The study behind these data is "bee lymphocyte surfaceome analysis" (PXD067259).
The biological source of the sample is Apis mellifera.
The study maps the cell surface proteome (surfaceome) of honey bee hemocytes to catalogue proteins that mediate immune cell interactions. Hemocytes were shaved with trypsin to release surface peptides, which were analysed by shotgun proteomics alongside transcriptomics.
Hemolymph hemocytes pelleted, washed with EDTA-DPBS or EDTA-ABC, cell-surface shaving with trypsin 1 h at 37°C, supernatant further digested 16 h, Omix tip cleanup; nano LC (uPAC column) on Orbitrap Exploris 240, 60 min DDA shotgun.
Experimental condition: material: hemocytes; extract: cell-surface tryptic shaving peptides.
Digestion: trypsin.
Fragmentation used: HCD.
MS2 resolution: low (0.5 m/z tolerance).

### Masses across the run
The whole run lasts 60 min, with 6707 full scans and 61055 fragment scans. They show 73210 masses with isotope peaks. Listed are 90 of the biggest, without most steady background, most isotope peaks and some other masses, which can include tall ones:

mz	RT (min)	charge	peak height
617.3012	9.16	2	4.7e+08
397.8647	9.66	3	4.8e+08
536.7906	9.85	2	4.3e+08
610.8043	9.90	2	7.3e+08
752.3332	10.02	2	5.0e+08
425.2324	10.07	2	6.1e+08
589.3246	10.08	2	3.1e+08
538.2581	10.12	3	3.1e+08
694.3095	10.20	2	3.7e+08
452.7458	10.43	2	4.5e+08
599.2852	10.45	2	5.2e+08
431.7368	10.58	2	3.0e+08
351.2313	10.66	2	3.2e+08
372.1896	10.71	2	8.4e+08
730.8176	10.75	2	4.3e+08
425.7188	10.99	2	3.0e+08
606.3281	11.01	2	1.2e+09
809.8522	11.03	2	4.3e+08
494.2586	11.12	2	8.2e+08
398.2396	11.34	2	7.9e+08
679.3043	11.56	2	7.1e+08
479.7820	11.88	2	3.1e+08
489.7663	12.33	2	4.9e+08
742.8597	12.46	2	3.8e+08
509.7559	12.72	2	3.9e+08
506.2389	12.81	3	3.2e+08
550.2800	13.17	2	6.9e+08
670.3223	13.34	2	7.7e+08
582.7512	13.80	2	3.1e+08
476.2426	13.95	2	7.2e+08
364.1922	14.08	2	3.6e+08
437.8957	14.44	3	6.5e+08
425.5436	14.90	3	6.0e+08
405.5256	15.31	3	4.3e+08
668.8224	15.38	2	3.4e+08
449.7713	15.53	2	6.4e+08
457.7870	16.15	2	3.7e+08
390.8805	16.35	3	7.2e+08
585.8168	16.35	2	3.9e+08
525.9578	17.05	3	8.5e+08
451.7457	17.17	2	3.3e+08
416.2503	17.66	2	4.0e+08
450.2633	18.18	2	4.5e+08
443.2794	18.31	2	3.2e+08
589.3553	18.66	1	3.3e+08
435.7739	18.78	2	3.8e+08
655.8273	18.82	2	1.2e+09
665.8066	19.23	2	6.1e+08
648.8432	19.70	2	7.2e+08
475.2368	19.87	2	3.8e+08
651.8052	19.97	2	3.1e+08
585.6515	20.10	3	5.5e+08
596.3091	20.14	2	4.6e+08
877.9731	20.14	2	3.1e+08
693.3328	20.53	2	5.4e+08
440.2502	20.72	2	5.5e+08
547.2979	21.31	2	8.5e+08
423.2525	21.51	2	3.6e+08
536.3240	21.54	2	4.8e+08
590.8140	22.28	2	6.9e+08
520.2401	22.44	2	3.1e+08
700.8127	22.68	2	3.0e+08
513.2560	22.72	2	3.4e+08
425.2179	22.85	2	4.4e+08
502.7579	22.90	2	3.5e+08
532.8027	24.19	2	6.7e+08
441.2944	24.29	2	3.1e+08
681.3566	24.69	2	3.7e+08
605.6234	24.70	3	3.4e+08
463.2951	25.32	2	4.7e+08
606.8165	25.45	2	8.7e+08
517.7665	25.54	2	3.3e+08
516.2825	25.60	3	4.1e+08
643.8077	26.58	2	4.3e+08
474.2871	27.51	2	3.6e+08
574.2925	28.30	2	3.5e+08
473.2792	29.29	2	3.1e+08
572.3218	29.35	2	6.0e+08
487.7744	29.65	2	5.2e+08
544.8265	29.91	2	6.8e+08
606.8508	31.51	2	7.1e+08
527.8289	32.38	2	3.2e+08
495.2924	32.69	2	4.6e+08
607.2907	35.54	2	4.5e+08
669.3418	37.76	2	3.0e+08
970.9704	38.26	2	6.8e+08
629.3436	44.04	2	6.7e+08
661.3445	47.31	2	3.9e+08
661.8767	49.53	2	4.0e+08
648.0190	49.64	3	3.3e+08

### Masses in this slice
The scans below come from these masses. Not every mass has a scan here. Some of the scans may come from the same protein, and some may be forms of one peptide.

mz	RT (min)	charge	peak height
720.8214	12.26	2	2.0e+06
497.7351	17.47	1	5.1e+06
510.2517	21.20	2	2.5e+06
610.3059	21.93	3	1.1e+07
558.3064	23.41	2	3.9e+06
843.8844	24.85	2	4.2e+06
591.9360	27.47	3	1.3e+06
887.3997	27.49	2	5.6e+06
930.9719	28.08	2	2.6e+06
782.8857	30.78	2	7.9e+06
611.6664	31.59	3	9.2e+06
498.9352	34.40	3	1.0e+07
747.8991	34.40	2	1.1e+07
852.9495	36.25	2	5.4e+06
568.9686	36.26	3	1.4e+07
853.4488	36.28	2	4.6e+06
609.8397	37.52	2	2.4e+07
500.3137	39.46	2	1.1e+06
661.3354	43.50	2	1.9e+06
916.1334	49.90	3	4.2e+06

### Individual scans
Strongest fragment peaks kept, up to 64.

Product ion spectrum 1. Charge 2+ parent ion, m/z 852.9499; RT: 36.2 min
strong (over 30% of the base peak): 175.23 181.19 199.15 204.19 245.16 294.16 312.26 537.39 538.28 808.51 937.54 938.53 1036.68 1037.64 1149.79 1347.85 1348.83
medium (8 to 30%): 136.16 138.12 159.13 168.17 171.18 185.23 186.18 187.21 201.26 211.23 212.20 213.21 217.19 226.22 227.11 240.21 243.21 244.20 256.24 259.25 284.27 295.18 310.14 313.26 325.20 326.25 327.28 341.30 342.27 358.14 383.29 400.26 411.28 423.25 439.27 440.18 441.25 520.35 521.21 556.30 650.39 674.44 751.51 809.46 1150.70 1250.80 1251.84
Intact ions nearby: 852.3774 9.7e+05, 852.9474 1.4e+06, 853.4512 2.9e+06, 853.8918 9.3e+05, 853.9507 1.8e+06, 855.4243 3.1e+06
Leading candidate: EDIPTLVEGTLPQHR
Confidence: 99%
Protein: Probable hydroxyacid-oxoacid transhydrogenase, mitochondrial (LOC100577856, A0A7M7MPS4)
Annotation: 175.23 is y1; 312.26 is y2; 440.18 is y3; 537.39 is y4; 650.39 is y5; 751.51 is y6; 808.51 is y7; 937.54 is y8; 1036.68 is y9; 1149.79 is y10; 1250.80 is y11; 1347.85 is y12; 674.44 is y12++; 245.16 is b2; 358.14 is b3; 556.30 is b5; 423.25 is y3-NH3; 520.35 is y4-NH3; 227.11 is b2-H2O; 217.19 is a2; 521.21 is y4-NH3 isotope; 538.28 is y4 isotope; 809.46 is y7 isotope; 938.53 is y8 isotope; 1037.64 is y9 isotope; 1251.84 is y11 isotope; 1348.83 is y12 isotope

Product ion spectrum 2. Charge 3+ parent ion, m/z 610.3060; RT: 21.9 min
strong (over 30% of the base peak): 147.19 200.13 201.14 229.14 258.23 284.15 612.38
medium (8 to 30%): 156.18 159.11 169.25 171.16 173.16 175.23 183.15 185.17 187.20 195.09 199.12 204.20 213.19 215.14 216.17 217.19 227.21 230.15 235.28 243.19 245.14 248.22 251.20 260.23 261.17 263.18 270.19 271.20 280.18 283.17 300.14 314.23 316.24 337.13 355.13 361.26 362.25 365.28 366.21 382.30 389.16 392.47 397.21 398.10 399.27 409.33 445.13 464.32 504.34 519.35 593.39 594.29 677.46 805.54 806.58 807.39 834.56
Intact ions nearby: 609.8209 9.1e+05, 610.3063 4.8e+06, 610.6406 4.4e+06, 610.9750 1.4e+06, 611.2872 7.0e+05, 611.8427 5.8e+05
Leading candidate: unidentified

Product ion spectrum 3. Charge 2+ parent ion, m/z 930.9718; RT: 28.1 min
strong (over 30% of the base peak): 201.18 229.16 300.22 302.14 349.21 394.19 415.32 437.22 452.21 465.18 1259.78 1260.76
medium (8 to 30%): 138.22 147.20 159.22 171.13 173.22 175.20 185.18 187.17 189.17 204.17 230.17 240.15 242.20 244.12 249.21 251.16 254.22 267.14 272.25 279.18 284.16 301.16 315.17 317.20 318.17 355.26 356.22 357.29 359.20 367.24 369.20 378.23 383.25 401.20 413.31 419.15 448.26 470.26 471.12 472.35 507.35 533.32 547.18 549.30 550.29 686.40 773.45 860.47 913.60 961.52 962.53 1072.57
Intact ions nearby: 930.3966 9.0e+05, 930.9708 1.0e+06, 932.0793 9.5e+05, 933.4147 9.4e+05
Leading candidate: DIATSLGLQTSSHTVSDK via the M+1 peak
Confidence: 99%
Protein: Lipid droplet-regulating VLDL assembly factor AUP1 (409427, A0A7M7LR68)
Annotation: 147.20 is y1; 349.21 is y3; 448.26 is y4; 549.30 is y5; 686.40 is y6; 773.45 is y7; 860.47 is y8; 961.52 is y9; 1259.78 is y12; 229.16 is b2; 300.22 is b3; 401.20 is b4; 1072.57 is y10-NH3; 383.25 is b4-H2O; 470.26 is b5-H2O; 201.18 is a2; 272.25 is a3; 962.53 is y9 isotope; 1260.76 is y12 isotope

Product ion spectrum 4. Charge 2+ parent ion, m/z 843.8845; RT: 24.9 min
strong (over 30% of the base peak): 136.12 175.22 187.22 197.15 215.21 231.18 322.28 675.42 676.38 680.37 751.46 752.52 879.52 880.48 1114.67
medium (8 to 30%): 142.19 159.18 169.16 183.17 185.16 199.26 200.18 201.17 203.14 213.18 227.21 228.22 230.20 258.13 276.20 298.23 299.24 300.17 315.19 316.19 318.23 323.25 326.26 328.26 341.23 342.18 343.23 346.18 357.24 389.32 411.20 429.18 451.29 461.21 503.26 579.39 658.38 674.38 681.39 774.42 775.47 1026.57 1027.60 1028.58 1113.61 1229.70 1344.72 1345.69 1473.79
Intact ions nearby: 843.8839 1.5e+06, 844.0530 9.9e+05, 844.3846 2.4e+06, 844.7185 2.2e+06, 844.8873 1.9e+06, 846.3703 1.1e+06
Leading candidate: ITEDDSFQATQEFR
Confidence: 99%
Protein: small monomeric GTPase (102656587, A0A7M7IL53)
Annotation: 175.22 is y1; 322.28 is y2; 451.29 is y3; 579.39 is y4; 680.37 is y5; 751.46 is y6; 879.52 is y7; 1026.57 is y8; 1113.61 is y9; 215.21 is b2; 197.15 is b2-H2O; 326.26 is b3-H2O; 187.22 is a2

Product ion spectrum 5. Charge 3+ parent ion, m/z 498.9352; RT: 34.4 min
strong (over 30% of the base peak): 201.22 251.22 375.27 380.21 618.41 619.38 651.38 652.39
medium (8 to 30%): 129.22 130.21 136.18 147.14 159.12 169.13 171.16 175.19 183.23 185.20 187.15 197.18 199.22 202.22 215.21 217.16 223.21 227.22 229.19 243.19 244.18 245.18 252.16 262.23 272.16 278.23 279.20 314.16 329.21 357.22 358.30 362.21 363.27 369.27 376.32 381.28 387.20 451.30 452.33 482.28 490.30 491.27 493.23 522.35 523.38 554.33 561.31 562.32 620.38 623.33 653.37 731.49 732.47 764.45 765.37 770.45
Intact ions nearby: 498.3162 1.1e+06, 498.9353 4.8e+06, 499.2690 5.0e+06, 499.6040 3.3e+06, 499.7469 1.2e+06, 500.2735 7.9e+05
Leading candidate: HLEAAELLGADISR
Confidence: 99%
Protein: Probable hydroxyacid-oxoacid transhydrogenase, mitochondrial (LOC100577856, A0A7M7MPS4)
Annotation: 175.19 is y1; 262.23 is y2; 375.27 is y3; 490.30 is y4; 561.31 is y5; 618.41 is y6; 731.49 is y7; 251.22 is b2; 380.21 is b3; 451.30 is b4; 522.35 is b5; 651.38 is b6; 764.45 is b7; 244.18 is y2-H2O; 362.21 is b3-H2O; 223.21 is a2

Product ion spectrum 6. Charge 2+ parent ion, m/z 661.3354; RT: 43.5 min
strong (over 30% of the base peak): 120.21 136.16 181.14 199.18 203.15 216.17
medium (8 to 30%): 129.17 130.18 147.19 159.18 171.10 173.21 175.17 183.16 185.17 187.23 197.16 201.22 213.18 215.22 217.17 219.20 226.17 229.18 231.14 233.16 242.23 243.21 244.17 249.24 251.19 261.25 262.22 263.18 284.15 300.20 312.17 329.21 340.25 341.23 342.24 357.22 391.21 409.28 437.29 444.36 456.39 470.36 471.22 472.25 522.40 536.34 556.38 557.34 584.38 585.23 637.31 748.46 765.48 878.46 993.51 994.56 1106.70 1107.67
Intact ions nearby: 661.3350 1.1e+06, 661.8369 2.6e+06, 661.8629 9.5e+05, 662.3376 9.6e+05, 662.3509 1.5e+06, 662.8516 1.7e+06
Leading candidate: SQIDIQDLFDK
Confidence: 99%
Protein: Lipid droplet-regulating VLDL assembly factor AUP1 (409427, A0A7M7LR68)
Annotation: 147.19 is y1; 262.22 is y2; 409.28 is y3; 522.40 is y4; 637.31 is y5; 765.48 is y6; 878.46 is y7; 993.51 is y8; 1106.70 is y9; 216.17 is b2; 329.21 is b3; 444.36 is b4; 129.17 is y1-H2O; 244.17 is y2-H2O; 748.46 is y6-NH3; 199.18 is b2-NH3; 312.17 is b3-NH3; 120.21 is imm. F; 994.56 is y8 isotope; 1107.67 is y9 isotope

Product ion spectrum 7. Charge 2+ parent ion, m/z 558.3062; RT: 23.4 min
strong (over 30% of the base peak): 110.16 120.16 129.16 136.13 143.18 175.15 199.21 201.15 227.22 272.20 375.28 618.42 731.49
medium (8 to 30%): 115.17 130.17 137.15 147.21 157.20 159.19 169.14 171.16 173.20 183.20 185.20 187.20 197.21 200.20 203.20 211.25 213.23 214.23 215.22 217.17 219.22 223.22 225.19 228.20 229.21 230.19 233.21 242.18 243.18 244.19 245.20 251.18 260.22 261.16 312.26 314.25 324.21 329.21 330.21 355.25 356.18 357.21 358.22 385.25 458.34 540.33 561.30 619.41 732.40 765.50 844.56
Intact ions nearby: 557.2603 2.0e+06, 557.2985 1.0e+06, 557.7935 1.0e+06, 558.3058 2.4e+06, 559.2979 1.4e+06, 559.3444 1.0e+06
Relative to scan 5, this peptide measures about 379.19 Da lighter. Recurring here: that scan's y1, y3, y5, y6 and y7. Moved by the same mass: that scan's b5 to 143.18 (b2 here), b6 to 272.20 (b3 here), b7 to 385.25 (b4 here).
Leading candidate: AAELLGADISR
Confidence: 99%
Protein: Probable hydroxyacid-oxoacid transhydrogenase, mitochondrial (LOC100577856, A0A7M7MPS4)
Annotation: 175.15 is y1; 375.28 is y3; 561.30 is y5; 618.42 is y6; 731.49 is y7; 844.56 is y8; 143.18 is b2; 272.20 is b3; 385.25 is b4; 157.20 is y1-H2O; 115.17 is a2; 619.41 is y6 isotope; 732.40 is y7 isotope

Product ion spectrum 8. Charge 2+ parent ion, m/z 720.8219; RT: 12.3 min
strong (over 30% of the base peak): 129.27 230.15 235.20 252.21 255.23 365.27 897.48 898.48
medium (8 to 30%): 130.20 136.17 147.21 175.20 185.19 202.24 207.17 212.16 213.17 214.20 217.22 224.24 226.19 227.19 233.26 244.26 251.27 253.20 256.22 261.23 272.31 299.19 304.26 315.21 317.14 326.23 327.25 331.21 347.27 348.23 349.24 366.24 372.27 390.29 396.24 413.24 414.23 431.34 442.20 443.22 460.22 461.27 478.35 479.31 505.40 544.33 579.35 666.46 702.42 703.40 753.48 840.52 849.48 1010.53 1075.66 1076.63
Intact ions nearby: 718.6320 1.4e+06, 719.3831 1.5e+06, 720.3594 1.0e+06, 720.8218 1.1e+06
Leading candidate: DNSNLGSSSFQER
Confidence: 99%
Protein: Lipid droplet-regulating VLDL assembly factor AUP1 (409427, A0A7M7LR68)
Annotation: 175.20 is y1; 304.26 is y2; 579.35 is y4; 666.46 is y5; 753.48 is y6; 840.52 is y7; 897.48 is y8; 1010.53 is y9; 230.15 is b2; 317.14 is b3; 431.34 is b4; 544.33 is b5; 212.16 is b2-H2O; 213.17 is b2-NH3; 299.19 is b3-H2O; 413.24 is b4-H2O; 202.24 is a2; 414.23 is b4-NH3 or y3-H2O; 898.48 is y8 isotope

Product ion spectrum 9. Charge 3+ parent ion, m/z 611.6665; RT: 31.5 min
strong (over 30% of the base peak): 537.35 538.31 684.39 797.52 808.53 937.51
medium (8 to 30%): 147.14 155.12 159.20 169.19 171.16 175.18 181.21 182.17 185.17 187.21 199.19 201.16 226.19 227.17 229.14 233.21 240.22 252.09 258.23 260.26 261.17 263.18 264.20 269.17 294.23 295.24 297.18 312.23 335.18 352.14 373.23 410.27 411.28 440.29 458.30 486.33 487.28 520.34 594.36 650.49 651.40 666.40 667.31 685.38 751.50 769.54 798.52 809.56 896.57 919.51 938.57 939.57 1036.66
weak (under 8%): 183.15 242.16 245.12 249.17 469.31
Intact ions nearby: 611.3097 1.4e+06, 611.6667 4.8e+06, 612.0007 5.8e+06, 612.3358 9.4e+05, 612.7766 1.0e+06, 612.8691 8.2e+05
Relative to scan 1, the neutral mass is about 128.09 Da heavier. Shared peaks include that scan's y2, y3, y4, y5, y6, y7, y8 and y9. Moved by the same mass: scan 1's b2 to 373.23 (b3 here), b3 to 486.33 (b4 here), b5 to 684.39 (b6 here).
Leading candidate: KEDIPTLVEGTLPQHR
Confidence: 99%
Protein: Probable hydroxyacid-oxoacid transhydrogenase, mitochondrial (LOC100577856, A0A7M7MPS4)
Annotation: 175.18 is y1; 312.23 is y2; 440.29 is y3; 537.35 is y4; 269.17 is y4++; 650.49 is y5; 751.50 is y6; 808.53 is y7; 937.51 is y8; 1036.66 is y9; 258.23 is b2; 373.23 is b3; 187.21 is b3++; 486.33 is b4; 684.39 is b6; 797.52 is b7; 896.57 is b8; 294.23 is y2-H2O; 295.24 is y2-NH3; 240.22 is b2-H2O; 666.40 is b6-H2O; 458.30 is a4; 769.54 is a7; 538.31 is y4 isotope; 651.40 is y5 isotope; 667.31 is b6-H2O isotope; 685.38 is b6 isotope; 798.52 is b7 isotope; 809.56 is y7 isotope; 938.57 is y8 isotope

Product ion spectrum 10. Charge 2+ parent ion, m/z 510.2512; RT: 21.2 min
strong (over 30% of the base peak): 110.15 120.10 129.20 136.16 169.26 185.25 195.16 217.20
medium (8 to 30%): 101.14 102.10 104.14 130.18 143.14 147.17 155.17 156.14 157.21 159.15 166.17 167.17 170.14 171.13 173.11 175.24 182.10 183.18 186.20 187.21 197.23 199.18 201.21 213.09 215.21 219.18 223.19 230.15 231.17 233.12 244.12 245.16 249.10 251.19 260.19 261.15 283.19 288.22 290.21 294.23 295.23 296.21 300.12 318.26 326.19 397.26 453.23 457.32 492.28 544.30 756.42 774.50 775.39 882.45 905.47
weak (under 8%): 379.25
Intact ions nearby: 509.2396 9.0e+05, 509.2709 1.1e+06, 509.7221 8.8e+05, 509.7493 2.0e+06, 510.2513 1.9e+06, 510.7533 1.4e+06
Leading candidate: no peptide assigned

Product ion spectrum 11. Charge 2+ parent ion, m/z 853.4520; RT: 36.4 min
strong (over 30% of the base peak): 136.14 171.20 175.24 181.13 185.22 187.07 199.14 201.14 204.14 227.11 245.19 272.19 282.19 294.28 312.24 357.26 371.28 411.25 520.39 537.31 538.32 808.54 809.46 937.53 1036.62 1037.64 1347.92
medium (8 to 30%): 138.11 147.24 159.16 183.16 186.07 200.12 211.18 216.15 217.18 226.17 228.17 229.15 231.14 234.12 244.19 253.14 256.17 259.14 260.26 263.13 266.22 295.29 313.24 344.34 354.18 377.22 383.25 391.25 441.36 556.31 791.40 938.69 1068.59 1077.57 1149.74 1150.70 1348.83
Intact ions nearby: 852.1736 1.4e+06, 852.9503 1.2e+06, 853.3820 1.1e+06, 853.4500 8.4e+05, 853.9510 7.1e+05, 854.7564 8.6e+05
Leading candidate: EDIPTLVEGTLPQHR via the M+1 peak
Confidence: 99%
Protein: Probable hydroxyacid-oxoacid transhydrogenase, mitochondrial (LOC100577856, A0A7M7MPS4)
Annotation: 175.24 is y1; 312.24 is y2; 537.31 is y4; 808.54 is y7; 937.53 is y8; 1036.62 is y9; 1149.74 is y10; 1347.92 is y12; 245.19 is b2; 556.31 is b5; 294.28 is y2-H2O; 791.40 is y7-NH3; 227.11 is b2-H2O; 1150.70 is b11-H2O; 217.18 is a2; 809.46 is y7 isotope; 938.69 is y8 isotope; 1348.83 is y12 isotope

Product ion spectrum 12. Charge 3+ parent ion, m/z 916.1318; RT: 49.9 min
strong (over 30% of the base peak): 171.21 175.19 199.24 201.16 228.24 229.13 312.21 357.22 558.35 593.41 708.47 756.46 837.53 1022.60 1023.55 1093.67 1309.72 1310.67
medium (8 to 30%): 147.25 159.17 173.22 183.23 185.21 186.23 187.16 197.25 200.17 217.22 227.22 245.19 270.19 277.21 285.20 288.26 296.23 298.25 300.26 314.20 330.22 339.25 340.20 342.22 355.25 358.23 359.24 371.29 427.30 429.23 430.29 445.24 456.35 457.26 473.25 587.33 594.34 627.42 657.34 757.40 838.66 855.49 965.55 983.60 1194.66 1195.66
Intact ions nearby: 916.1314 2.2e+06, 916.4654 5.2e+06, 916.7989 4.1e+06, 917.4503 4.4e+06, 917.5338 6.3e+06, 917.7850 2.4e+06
Leading candidate: VVLDAEEVQIDILDTAGQEDYAAIR
Confidence: 99%
Protein: small monomeric GTPase (102656587, A0A7M7IL53)
Annotation: 175.19 is y1; 288.26 is y2; 359.24 is y3; 430.29 is y4; 593.41 is y5; 708.47 is y6; 837.53 is y7; 965.55 is y8; 1022.60 is y9; 1093.67 is y10; 1309.72 is y12; 199.24 is b2; 312.21 is b3; 427.30 is b4; 627.42 is b6; 756.46 is b7; 855.49 is b8; 983.60 is b9; 270.19 is y2-H2O; 171.21 is a2; 594.34 is y5 isotope; 757.40 is b7 isotope; 838.66 is y7 isotope; 1023.55 is y9 isotope; 1310.67 is y12 isotope

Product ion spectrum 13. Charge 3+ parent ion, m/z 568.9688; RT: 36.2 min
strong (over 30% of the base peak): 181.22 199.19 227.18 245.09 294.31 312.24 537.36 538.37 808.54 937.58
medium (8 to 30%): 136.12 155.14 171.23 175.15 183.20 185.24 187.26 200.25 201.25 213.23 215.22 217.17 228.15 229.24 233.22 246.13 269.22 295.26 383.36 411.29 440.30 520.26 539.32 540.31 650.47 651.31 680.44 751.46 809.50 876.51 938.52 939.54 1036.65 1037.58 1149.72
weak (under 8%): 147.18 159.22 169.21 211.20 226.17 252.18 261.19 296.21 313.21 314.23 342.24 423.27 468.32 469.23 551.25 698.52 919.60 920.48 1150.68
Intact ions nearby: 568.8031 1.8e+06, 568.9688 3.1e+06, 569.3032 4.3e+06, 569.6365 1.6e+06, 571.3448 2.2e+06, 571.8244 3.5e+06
The same neutral mass as scan 1, at another charge and at about the same time. Recurring here: scan 1's y3, y4, y5, y6, y7, y8, y9 and y10.
Leading candidate: EDIPTLVEGTLPQHR
Confidence: 99%
Protein: Probable hydroxyacid-oxoacid transhydrogenase, mitochondrial (LOC100577856, A0A7M7MPS4)
Annotation: 175.15 is y1; 312.24 is y2; 440.30 is y3; 537.36 is y4; 269.22 is y4++; 650.47 is y5; 751.46 is y6; 808.54 is y7; 937.58 is y8; 1036.65 is y9; 1149.72 is y10; 245.09 is b2; 294.31 is y2-H2O; 423.27 is y3-NH3; 919.60 is y8-H2O; 227.18 is b2-H2O; 217.17 is a2; 538.37 is y4 isotope; 809.50 is y7 isotope; 938.52 is y8 isotope

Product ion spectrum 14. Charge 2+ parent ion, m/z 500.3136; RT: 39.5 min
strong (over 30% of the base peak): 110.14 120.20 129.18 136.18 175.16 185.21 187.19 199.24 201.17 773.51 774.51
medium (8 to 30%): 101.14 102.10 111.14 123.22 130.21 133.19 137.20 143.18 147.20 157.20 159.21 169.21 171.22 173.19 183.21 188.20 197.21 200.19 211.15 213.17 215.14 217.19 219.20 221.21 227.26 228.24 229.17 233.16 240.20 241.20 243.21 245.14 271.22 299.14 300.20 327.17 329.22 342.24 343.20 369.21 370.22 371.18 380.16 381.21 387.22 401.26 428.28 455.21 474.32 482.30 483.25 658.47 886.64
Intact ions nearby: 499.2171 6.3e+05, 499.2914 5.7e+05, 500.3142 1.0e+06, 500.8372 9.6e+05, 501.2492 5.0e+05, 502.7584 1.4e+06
Leading candidate: IIDALSVLR
Confidence: 99%
Protein: Valine--tRNA ligase (LOC411734, A0A7M7GUB1)
Annotation: 175.16 is y1; 474.32 is y4; 658.47 is y6; 773.51 is y7; 886.64 is y8; 227.26 is b2; 342.24 is b3; 271.22 is y2-NH3; 199.24 is a2; 387.22 is y3 or y7++; 774.51 is y7 isotope

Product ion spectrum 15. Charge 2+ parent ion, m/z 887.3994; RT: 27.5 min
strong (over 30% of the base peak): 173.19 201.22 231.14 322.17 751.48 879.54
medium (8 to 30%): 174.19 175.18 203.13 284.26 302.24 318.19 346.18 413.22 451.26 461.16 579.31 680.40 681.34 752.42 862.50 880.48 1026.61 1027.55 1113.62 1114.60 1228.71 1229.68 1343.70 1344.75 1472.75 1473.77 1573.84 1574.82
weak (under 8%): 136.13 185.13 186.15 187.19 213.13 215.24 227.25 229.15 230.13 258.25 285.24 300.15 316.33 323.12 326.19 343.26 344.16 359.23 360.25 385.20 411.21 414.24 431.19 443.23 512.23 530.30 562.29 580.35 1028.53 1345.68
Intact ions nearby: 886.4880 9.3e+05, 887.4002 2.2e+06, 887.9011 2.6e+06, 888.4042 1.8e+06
Relative to scan 4, the neutral mass is about 87.03 Da heavier. Shared peaks include scan 4's y2, y3, y4, y5, y6, y7, y8 and y9. Moved by the same mass: scan 4's b2 to 302.24 (b3 here).
Leading candidate: SITEDDSFQATQEFR
Confidence: 99%
Protein: small monomeric GTPase (102656587, A0A7M7IL53)
Annotation: 175.18 is y1; 322.17 is y2; 451.26 is y3; 579.31 is y4; 680.40 is y5; 751.48 is y6; 879.54 is y7; 1026.61 is y8; 1113.62 is y9; 1228.71 is y10; 1343.70 is y11; 1472.75 is y12; 1573.84 is y13; 201.22 is b2; 302.24 is b3; 562.29 is y4-NH3; 862.50 is y7-NH3; 284.26 is b3-H2O; 413.22 is b4-H2O; 173.19 is a2; 580.35 is y4 isotope; 681.34 is y5 isotope; 752.42 is y6 isotope; 880.48 is y7 isotope; 1114.60 is y9 isotope; 1473.77 is y12 isotope

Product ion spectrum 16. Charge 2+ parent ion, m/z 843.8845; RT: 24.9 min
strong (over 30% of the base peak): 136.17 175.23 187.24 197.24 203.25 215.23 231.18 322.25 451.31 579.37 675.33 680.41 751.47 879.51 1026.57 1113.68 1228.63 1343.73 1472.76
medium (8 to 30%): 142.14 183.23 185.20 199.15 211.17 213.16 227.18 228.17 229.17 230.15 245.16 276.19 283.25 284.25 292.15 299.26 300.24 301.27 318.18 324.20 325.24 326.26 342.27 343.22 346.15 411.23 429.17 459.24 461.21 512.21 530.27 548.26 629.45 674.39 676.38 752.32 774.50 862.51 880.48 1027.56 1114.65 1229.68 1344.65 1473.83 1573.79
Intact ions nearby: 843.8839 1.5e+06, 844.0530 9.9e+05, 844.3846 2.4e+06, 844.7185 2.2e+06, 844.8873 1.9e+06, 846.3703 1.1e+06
The same precursor as scan 4 and at about the same time. The peaks in common include scan 4's y2, y3, y4, y5, y6, y7, y8 and y9.
Leading candidate: ITEDDSFQATQEFR
Confidence: 99%
Protein: small monomeric GTPase (102656587, A0A7M7IL53)
Annotation: 175.23 is y1; 322.25 is y2; 451.31 is y3; 579.37 is y4; 680.41 is y5; 751.47 is y6; 879.51 is y7; 1026.57 is y8; 1113.68 is y9; 1228.63 is y10; 1343.73 is y11; 1472.76 is y12; 1573.79 is y13; 215.23 is b2; 459.24 is b4; 862.51 is y7-NH3; 197.24 is b2-H2O; 326.26 is b3-H2O; 187.24 is a2; 752.32 is y6 isotope; 880.48 is y7 isotope; 1027.56 is y8 isotope; 1114.65 is y9 isotope; 1229.68 is y10 isotope; 1344.65 is y11 isotope; 1473.83 is y12 isotope

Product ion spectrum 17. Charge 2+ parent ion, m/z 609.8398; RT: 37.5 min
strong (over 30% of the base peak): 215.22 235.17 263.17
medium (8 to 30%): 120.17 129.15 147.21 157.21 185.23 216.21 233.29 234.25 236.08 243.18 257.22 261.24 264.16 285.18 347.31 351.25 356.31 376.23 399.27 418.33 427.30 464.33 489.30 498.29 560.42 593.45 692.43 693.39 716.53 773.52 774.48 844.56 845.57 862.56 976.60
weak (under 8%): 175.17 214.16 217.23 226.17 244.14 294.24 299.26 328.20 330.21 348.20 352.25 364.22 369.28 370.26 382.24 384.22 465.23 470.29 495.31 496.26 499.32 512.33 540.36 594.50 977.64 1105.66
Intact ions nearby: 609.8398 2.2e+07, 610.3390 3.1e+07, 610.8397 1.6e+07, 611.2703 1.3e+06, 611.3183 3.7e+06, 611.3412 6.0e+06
Leading candidate: IENGLVELGFK
Confidence: 99%
Protein: Probable hydroxyacid-oxoacid transhydrogenase, mitochondrial (LOC100577856, A0A7M7MPS4)
Annotation: 147.21 is y1; 294.24 is y2; 351.25 is y3; 464.33 is y4; 593.45 is y5; 692.43 is y6; 862.56 is y8; 976.60 is y9; 1105.66 is y10; 243.18 is b2; 129.15 is y1-H2O; 844.56 is y8-H2O; 226.17 is b2-NH3; 215.22 is a2; 120.17 is imm. F; 352.25 is y3 isotope; 465.23 is y4 isotope; 594.50 is y5 isotope; 693.39 is y6 isotope; 977.64 is y9 isotope

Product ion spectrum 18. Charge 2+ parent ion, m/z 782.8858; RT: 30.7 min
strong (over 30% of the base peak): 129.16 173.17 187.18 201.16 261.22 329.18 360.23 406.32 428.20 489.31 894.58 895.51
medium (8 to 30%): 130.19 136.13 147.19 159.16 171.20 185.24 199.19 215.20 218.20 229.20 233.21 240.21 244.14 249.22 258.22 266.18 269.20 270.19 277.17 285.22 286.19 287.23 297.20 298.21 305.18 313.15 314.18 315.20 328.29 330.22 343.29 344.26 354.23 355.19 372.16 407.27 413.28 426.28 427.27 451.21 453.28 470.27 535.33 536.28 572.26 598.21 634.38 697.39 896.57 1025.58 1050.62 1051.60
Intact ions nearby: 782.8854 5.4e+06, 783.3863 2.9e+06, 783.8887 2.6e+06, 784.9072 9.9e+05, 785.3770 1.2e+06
Leading candidate: AEQWGVPYVETSAK
Confidence: 99%
Protein: small monomeric GTPase (102656587, A0A7M7IL53)
Annotation: 147.19 is y1; 218.20 is y2; 305.18 is y3; 406.32 is y4; 535.33 is y5; 634.38 is y6; 894.58 is y8; 1050.62 is y10; 201.16 is b2; 329.18 is b3; 572.26 is b5; 129.16 is y1-H2O; 287.23 is y3-H2O; 173.17 is a2; 136.13 is imm. Y; 159.16 is imm. W; 407.27 is y4 isotope; 536.28 is y5 isotope; 895.51 is y8 isotope

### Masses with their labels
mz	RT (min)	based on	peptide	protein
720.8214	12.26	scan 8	DNSNLGSSSFQER	Lipid droplet-regulating VLDL assembly factor AUP1 (A0A7M7LR68)
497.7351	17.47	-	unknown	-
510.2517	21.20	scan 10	unknown	-
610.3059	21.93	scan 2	unknown	-
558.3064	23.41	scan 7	AAELLGADISR	Probable hydroxyacid-oxoacid transhydrogenase, mitochondrial (A0A7M7MPS4)
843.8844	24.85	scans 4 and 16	ITEDDSFQATQEFR	small monomeric GTPase (A0A7M7IL53)
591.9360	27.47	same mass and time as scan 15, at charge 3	SITEDDSFQATQEFR	small monomeric GTPase (A0A7M7IL53)
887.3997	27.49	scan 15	SITEDDSFQATQEFR	small monomeric GTPase (A0A7M7IL53)
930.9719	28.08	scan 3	DIATSLGLQTSSHTVSDK via the M+1 peak	Lipid droplet-regulating VLDL assembly factor AUP1 (A0A7M7LR68)
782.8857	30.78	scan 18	AEQWGVPYVETSAK	small monomeric GTPase (A0A7M7IL53)
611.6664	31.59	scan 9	KEDIPTLVEGTLPQHR	Probable hydroxyacid-oxoacid transhydrogenase, mitochondrial (A0A7M7MPS4)
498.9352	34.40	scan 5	HLEAAELLGADISR	Probable hydroxyacid-oxoacid transhydrogenase, mitochondrial (A0A7M7MPS4)
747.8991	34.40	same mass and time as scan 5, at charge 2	HLEAAELLGADISR	Probable hydroxyacid-oxoacid transhydrogenase, mitochondrial (A0A7M7MPS4)
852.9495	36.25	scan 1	EDIPTLVEGTLPQHR	Probable hydroxyacid-oxoacid transhydrogenase, mitochondrial (A0A7M7MPS4)
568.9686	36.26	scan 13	EDIPTLVEGTLPQHR	Probable hydroxyacid-oxoacid transhydrogenase, mitochondrial (A0A7M7MPS4)
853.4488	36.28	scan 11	EDIPTLVEGTLPQHR via the M+1 peak	Probable hydroxyacid-oxoacid transhydrogenase, mitochondrial (A0A7M7MPS4)
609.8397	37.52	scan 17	IENGLVELGFK	Probable hydroxyacid-oxoacid transhydrogenase, mitochondrial (A0A7M7MPS4)
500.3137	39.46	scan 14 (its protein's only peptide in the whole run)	IIDALSVLR	Valine--tRNA ligase (A0A7M7GUB1) (rests on one peptide)
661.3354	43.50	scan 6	SQIDIQDLFDK	Lipid droplet-regulating VLDL assembly factor AUP1 (A0A7M7LR68)
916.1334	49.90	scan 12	VVLDAEEVQIDILDTAGQEDYAAIR	small monomeric GTPase (A0A7M7IL53)

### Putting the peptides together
- Scans 1, 5, 7, 9, 11, 13 and 17: 5 peptides of Probable hydroxyacid-oxoacid transhydrogenase, mitochondrial (LOC100577856, A0A7M7MPS4). These scans cover residues 384-397 and 420-446 of its 471 residues.
- Scans 3, 6 and 8: 3 peptides of Lipid droplet-regulating VLDL assembly factor AUP1 (409427, A0A7M7LR68). These scans cover residues 2-12, 243-260 and 359-371 of its 392 residues.
- Scans 4, 12, 15, 16 and 18: 4 peptides of small monomeric GTPase (102656587, A0A7M7IL53). These scans cover residues 52-76, 91-105 and 143-156 of its 201 residues.